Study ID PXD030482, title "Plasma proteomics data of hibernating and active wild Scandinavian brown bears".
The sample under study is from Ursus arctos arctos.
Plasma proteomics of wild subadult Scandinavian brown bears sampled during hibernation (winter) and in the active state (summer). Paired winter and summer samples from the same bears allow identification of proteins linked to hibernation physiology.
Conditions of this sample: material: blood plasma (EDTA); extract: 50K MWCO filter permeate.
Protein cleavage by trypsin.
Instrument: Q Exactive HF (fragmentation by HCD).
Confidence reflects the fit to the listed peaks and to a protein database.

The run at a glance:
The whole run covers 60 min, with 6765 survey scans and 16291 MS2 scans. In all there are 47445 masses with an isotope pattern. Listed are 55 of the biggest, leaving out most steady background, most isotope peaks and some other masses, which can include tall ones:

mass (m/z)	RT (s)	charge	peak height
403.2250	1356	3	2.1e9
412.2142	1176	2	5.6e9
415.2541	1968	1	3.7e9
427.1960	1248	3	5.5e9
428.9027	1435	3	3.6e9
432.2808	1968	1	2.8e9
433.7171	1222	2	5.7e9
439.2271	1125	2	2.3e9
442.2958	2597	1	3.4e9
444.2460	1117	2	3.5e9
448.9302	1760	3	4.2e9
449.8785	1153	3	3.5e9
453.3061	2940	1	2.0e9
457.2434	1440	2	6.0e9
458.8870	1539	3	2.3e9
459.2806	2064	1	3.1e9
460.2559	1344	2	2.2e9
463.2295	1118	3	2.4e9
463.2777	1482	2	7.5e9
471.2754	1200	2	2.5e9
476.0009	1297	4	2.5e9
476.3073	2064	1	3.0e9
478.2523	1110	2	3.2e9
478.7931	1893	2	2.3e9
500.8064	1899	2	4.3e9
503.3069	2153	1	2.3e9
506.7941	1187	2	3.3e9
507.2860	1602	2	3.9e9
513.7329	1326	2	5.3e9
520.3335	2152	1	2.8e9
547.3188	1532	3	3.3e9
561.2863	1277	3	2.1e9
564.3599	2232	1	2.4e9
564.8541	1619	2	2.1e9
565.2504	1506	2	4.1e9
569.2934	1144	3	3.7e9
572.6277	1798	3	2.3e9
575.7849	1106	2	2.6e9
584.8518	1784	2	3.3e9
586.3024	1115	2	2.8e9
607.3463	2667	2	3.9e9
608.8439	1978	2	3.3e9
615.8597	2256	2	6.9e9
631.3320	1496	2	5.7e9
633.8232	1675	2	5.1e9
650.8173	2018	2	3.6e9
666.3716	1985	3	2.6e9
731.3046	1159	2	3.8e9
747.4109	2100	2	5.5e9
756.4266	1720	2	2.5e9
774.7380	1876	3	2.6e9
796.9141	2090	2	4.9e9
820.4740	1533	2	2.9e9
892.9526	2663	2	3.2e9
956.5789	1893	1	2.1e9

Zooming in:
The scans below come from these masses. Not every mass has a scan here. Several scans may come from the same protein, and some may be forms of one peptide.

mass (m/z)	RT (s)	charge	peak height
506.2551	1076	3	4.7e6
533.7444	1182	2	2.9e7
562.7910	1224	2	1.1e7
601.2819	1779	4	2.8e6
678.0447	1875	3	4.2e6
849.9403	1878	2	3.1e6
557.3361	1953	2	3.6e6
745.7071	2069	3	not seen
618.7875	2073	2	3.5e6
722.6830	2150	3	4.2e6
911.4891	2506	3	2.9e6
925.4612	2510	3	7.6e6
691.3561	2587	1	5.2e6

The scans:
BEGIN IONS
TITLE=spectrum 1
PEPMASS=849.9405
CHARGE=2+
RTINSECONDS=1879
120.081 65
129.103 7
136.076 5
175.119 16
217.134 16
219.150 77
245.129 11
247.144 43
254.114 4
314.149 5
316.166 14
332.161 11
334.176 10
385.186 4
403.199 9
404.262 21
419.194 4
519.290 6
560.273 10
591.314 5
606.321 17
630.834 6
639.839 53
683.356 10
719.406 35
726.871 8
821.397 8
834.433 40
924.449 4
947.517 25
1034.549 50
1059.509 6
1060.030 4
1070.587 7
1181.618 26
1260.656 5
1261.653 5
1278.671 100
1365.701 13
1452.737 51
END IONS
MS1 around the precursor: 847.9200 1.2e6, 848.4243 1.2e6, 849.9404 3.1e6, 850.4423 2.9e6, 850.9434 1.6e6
Possible peptides:
#1 FVSSPFSLDLSDTKR (confident)
Source protein: Complement C4-A isoform X1 (C4A, A0A8M1H0V4, Ursus maritimus)
Peak assignments:
175.119 → y(1)+
404.262 → y(3)+
519.290 → y(4)+
606.321 → y(5)+
719.406 → y(6)+
834.433 → y(7)+
947.517 → y(8)+
1034.549 → y(9)+
1181.618 → y(10)+
591.314 → y(10)++
1278.671 → y(11)+
639.839 → y(11)++
1365.701 → y(12)+
683.356 → y(12)++
1452.737 → y(13)+
726.871 → y(13)++
247.144 → b(2)+
334.176 → b(3)+
1260.656 → y(11)-H2O+
1261.653 → y(11)-NH3+
630.834 → y(11)-H2O++
316.166 → b(3)-H2O+
403.199 → b(4)-H2O+
219.150 → a(2)+
217.134 → int PF-CO
245.129 → int PF
314.149 → int SPF-H2O
332.161 → int SPF
419.194 → int SSPF
560.273 → int PFSLD
120.081 → immonium F

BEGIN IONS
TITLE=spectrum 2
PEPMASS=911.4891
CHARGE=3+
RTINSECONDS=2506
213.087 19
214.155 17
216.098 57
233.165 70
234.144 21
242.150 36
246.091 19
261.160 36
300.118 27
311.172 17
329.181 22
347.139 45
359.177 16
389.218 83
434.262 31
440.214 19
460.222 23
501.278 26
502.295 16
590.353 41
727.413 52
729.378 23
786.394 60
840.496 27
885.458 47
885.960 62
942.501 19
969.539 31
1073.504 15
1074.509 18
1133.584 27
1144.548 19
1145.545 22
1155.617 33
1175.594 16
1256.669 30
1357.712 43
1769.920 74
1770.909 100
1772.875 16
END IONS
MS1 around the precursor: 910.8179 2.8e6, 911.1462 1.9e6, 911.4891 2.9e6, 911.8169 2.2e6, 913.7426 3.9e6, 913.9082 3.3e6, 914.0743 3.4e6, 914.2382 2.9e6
Possible peptides:
#1 FLQLSQMLPDSLTTWEIHGVSLSK picked at isotope +2 (fairly confident)
Source protein: Complement C4-A isoform X1 (C4A, A0A8M1H0V4, Ursus maritimus)
Peak assignments:
234.144 → y(2)+
434.262 → y(4)+
590.353 → y(6)+
727.413 → y(7)+
840.496 → y(8)+
969.539 → y(9)+
1155.617 → y(10)+
1256.669 → y(11)+
1357.712 → y(12)+
1769.920 → y(16)+
885.458 → y(16)++
261.160 → b(2)+
389.218 → b(3)+
233.165 → a(2)+
213.087 → int PD
214.155 → int LQ-CO
216.098 → int SQ
242.150 → int LQ
300.118 → int PDS
311.172 → int QLS-H2O
329.181 → int QLS
347.139 → int SQM
460.222 → int LSQM
885.960 → y(16)++ isotope
1770.909 → y(16)+ isotope

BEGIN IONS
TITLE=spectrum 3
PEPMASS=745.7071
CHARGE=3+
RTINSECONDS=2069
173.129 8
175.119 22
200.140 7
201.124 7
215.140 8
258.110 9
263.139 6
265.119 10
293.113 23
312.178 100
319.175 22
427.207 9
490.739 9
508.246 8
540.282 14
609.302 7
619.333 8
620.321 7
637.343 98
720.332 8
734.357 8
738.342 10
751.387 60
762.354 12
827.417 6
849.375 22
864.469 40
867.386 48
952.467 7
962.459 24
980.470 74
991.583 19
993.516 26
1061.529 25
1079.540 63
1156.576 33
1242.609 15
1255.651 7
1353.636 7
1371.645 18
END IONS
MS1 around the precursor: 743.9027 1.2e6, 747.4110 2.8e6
Possible peptides:
#1 EGAIHTEEIVYELNPLDHR (confident)
Source protein: Complement C4-A isoform X1 (C4A, A0A8M1H0V4, Ursus maritimus)
Peak assignments:
175.119 → y(1)+
312.178 → y(2)+
427.207 → y(3)+
637.343 → y(5)+
319.175 → y(5)++
751.387 → y(6)+
864.469 → y(7)+
993.516 → y(8)+
1156.576 → y(9)+
1255.651 → y(10)+
258.110 → b(3)+
609.302 → b(6)+
738.342 → b(7)+
867.386 → b(8)+
980.470 → b(9)+
490.739 → b(9)++
1079.540 → b(10)+
1242.609 → b(11)+
1371.645 → b(12)+
619.333 → y(5)-H2O+
620.321 → y(5)-NH3+
734.357 → y(6)-NH3+
720.332 → b(7)-H2O+
849.375 → b(8)-H2O+
1061.529 → b(10)-H2O+
1353.636 → b(12)-H2O+
263.139 → int VY
265.119 → int YE-CO
293.113 → int YE

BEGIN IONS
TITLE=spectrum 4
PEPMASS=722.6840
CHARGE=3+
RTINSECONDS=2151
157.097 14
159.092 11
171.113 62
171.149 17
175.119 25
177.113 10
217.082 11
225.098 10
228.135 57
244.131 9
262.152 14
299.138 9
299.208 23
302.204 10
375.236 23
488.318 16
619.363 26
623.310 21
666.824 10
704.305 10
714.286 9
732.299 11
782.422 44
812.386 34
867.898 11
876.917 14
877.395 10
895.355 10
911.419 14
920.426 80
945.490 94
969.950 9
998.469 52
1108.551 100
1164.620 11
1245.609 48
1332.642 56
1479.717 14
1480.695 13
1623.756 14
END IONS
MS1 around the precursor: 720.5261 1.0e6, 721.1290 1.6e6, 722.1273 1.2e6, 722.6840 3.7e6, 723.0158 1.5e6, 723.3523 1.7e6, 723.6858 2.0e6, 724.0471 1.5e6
Possible peptides:
#1 AVGVSEGSFSHYYYMILSR (confident)
Source protein: Complement C4-A isoform X1 (C4A, A0A8M1H0V4, Ursus maritimus)
Peak assignments:
175.119 → y(1)+
262.152 → y(2)+
375.236 → y(3)+
488.318 → y(4)+
619.363 → y(5)+
782.422 → y(6)+
945.490 → y(7)+
1108.551 → y(8)+
1245.609 → y(9)+
623.310 → y(9)++
1332.642 → y(10)+
666.824 → y(10)++
1479.717 → y(11)+
1623.756 → y(13)+
812.386 → y(13)++
876.917 → y(14)++
920.426 → y(15)++
969.950 → y(16)++
998.469 → y(17)++
171.113 → b(2)+
228.135 → b(3)+
867.898 → y(14)-H2O++
911.419 → y(15)-H2O++
157.097 → int VG
217.082 → int SE
225.098 → int SH
244.131 → int GVS

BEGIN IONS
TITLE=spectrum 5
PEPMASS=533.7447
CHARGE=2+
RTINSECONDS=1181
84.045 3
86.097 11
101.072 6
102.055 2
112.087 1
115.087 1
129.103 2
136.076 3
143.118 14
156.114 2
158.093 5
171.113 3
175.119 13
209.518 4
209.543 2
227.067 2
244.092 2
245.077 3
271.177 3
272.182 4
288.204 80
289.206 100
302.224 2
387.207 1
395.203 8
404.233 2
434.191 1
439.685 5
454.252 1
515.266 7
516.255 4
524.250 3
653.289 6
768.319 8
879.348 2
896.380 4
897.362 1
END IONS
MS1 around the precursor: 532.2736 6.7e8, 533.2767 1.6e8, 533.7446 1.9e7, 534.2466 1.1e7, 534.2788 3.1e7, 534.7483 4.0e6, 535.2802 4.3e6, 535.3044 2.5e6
Possible peptides:
#1 GLQDEEGYR (confident)
Source protein: Complement C4-A isoform X1 (C4A, A0A8M1H0V4, Ursus maritimus)
Peak assignments:
175.119 → y(1)+
395.203 → y(3)+
524.250 → y(4)+
653.289 → y(5)+
768.319 → y(6)+
896.380 → y(7)+
171.113 → b(2)+
158.093 → y(1)-NH3+
879.348 → y(7)-NH3+
439.685 → y(7)-H2O++
143.118 → a(2)+
271.177 → a(3)+
84.045 → immonium E-H2O
86.097 → immonium L/I
101.072 → immonium Q
102.055 → immonium E
112.087 → immonium R-NH3
136.076 → immonium Y

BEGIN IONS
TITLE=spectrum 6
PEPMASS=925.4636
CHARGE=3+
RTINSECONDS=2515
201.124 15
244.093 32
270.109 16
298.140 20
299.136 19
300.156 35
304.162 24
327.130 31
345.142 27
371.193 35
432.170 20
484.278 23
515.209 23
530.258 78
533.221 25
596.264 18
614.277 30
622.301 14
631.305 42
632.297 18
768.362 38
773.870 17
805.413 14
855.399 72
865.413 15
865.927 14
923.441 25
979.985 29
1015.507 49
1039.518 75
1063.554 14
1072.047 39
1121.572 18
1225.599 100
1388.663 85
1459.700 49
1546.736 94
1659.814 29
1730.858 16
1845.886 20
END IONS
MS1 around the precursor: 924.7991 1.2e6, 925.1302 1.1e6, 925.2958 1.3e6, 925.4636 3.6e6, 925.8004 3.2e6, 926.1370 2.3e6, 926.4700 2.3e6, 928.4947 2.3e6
Possible peptides:
#1 STQDTVIALDALSAYWIASHTPEER (confident)
Source protein: Complement C4-A isoform X1 (C4A, A0A8M1H0V4, Ursus maritimus)
Peak assignments:
304.162 → y(2)+
530.258 → y(4)+
631.305 → y(5)+
768.362 → y(6)+
855.399 → y(7)+
1039.518 → y(9)+
1225.599 → y(10)+
1388.663 → y(11)+
1459.700 → y(12)+
1546.736 → y(13)+
773.870 → y(13)++
1659.814 → y(14)+
1730.858 → y(15)+
865.927 → y(15)++
1845.886 → y(16)+
923.441 → y(16)++
979.985 → y(17)++
1015.507 → y(18)++
1072.047 → y(19)++
1121.572 → y(20)++
432.170 → b(4)+
533.221 → b(5)+
299.136 → b(3)-H2O+
515.209 → b(5)-H2O+
614.277 → b(6)-H2O+
201.124 → int TV
244.093 → int QD
300.156 → int ALD
327.130 → int TQD-H2O
345.142 → int TQD
371.193 → int ALDA

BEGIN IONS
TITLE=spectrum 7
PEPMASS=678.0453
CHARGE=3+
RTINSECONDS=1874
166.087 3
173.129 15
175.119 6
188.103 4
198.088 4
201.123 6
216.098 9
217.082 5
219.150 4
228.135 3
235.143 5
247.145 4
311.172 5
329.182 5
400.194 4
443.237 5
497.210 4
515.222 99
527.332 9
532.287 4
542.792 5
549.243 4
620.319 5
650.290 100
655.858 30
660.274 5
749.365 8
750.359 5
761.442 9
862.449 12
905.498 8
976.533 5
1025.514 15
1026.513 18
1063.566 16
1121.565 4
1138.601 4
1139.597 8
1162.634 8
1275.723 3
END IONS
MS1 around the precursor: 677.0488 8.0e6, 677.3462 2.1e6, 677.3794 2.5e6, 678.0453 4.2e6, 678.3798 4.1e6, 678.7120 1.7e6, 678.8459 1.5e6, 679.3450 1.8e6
Possible peptides:
#1 SISEVQLLVSAGSPHPAIAR (fairly confident)
Source protein: Complement C4-A isoform X1 (C4A, A0A8M1H0V4, Ursus maritimus)
Peak assignments:
175.119 → y(1)+
527.332 → y(5)+
761.442 → y(7)+
905.498 → y(9)+
976.533 → y(10)+
1063.566 → y(11)+
532.287 → y(11)++
1162.634 → y(12)+
1275.723 → y(13)+
201.123 → b(2)+
173.129 → a(2)+

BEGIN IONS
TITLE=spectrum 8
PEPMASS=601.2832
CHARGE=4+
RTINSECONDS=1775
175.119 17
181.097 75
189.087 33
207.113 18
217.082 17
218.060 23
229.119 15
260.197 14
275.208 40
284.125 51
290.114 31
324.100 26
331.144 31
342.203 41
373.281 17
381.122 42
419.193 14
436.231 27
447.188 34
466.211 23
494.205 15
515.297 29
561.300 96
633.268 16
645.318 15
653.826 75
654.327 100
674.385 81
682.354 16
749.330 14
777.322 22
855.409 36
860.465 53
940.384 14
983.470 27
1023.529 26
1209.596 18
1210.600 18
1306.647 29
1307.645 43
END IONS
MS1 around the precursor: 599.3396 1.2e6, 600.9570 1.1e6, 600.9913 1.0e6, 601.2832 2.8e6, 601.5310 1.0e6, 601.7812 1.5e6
Possible peptides:
#1 SEEADHAAAWLTHQGSFQGGFR (tentative)
Source protein: Complement C4-A isoform X1 (C4A, A0A8M1H0V4, Ursus maritimus), if the peptide is right
Peak assignments:
175.119 → y(1)+
436.231 → y(4)+
855.409 → y(8)+
983.470 → y(9)+
217.082 → b(2)+
189.087 → a(2)+

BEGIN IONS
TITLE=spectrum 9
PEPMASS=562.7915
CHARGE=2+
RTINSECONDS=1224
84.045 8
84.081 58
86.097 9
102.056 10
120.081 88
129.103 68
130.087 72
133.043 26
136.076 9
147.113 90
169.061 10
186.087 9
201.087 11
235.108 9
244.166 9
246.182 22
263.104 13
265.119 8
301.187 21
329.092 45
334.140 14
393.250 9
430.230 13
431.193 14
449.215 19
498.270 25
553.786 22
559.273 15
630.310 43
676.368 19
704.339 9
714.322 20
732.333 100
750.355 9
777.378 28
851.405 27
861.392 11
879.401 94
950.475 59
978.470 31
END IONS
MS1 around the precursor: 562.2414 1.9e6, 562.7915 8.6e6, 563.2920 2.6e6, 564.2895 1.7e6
Possible peptides:
#1 EYRPGEFVK (confident)
Source protein: Complement C4-A isoform X1 (C4A, A0A8M1H0V4, Ursus maritimus)
Peak assignments:
147.113 → y(1)+
246.182 → y(2)+
393.250 → y(3)+
676.368 → y(6)+
498.270 → y(8)++
449.215 → b(3)+
732.333 → b(6)+
879.401 → b(7)+
978.470 → b(8)+
129.103 → y(1)-H2O+
130.087 → y(1)-NH3+
714.322 → b(6)-H2O+
861.392 → b(7)-H2O+
102.056 → a(1)+
265.119 → a(2)+
704.339 → a(6)+
851.405 → a(7)+
950.475 → a(8)+
553.786 → parent-H2O++
334.140 → int GEF
431.193 → int PGEF
84.045 → immonium E-H2O
84.081 → immonium K-NH3
120.081 → immonium F
136.076 → immonium Y
Probably co-isolated: EGC(cam)FAEEGPK (2+), giving y(2)+ 244.166, y(3)+ 301.187, y(4)+ 430.230, y(5)+ 559.273, y(6)+ 630.310, y(7)+ 777.378

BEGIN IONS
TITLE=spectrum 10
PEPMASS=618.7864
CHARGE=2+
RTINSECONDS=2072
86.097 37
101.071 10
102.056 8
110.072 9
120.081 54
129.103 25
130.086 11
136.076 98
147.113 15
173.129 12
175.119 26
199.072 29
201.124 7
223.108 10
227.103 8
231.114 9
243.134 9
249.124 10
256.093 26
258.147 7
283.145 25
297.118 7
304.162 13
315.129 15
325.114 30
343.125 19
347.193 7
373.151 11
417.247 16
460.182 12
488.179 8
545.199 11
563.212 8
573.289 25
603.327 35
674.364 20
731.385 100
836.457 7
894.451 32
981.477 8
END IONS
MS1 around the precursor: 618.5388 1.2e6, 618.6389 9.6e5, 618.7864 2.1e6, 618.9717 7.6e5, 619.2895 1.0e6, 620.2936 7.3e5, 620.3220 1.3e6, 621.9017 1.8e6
Possible peptides:
#1 TN(-nh3)GSYGAWLER (leaning)
Source protein: Complement C4-A isoform X1 (C4A, A0A8M1H0V4, Ursus maritimus), if the peptide is right
Peak assignments:
175.119 → y(1)+
304.162 → y(2)+
417.247 → y(3)+
603.327 → y(4)+
674.364 → y(5)+
731.385 → y(6)+
894.451 → y(7)+
981.477 → y(8)+
199.072 → b(2)+
256.093 → b(3)+
343.125 → b(4)+
563.212 → b(6)+
325.114 → b(4)-H2O+
488.179 → b(5)-H2O+
545.199 → b(6)-H2O+
315.129 → a(4)+
243.134 → int LE
86.097 → immonium L/I
102.056 → immonium E
136.076 → immonium Y

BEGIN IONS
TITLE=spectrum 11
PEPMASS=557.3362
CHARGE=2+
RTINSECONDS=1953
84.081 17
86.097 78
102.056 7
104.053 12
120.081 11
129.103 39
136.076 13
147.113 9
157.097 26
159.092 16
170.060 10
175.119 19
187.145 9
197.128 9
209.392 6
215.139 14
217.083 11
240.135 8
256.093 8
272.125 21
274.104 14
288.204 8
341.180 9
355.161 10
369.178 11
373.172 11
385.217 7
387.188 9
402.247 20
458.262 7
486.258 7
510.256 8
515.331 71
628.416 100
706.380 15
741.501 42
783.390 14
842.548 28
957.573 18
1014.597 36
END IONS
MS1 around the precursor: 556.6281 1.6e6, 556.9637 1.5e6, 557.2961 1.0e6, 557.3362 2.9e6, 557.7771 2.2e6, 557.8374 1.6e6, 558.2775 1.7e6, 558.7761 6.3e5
Possible peptides:
#1 VGDTLILNLR (confident)
Source protein: Complement C4-A isoform X1 (C4A, A0A8M1H0V4, Ursus maritimus)
Peak assignments:
175.119 → y(1)+
288.204 → y(2)+
402.247 → y(3)+
515.331 → y(4)+
628.416 → y(5)+
741.501 → y(6)+
842.548 → y(7)+
957.573 → y(8)+
1014.597 → y(9)+
157.097 → b(2)+
272.125 → b(3)+
373.172 → b(4)+
486.258 → b(5)+
385.217 → y(3)-NH3+
355.161 → b(4)-H2O+
129.103 → a(2)+
458.262 → a(5)+
187.145 → int TL-CO
197.128 → int TL-H2O
215.139 → int TL
217.083 → int DT
256.093 → int GDT-H2O
274.104 → int GDT
387.188 → int GDTL
86.097 → immonium L/I

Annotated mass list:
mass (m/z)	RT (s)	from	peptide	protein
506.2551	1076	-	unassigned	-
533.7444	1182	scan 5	GLQDEEGYR	C4A
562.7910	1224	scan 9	EYRPGEFVK	C4A
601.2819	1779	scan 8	SEEADHAAAWLTHQGSFQGGFR (uncertain)	C4A, if the peptide is right
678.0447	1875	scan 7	SISEVQLLVSAGSPHPAIAR	C4A
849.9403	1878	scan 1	FVSSPFSLDLSDTKR	C4A
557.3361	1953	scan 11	VGDTLILNLR	C4A
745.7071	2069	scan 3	EGAIHTEEIVYELNPLDHR	C4A
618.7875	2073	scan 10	TN(-nh3)GSYGAWLER (uncertain)	C4A, if the peptide is right
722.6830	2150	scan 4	AVGVSEGSFSHYYYMILSR	C4A
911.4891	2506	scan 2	FLQLSQMLPDSLTTWEIHGVSLSK picked at isotope +2	C4A
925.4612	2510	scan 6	STQDTVIALDALSAYWIASHTPEER	C4A
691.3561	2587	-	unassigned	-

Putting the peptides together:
- Scans 1, 2, 3, 4, 5, 6, 7, 9 and 11: 9 peptides of Complement C4-A isoform X1 (C4A, A0A8M1H0V4, Ursus maritimus). These scans cover residues 361-375, 438-457, 483-511, 579-587, 790-813, 934-952, 1299-1323 and 1603-1611 of its 1742 residues. Scans 8 and 10 may belong here too.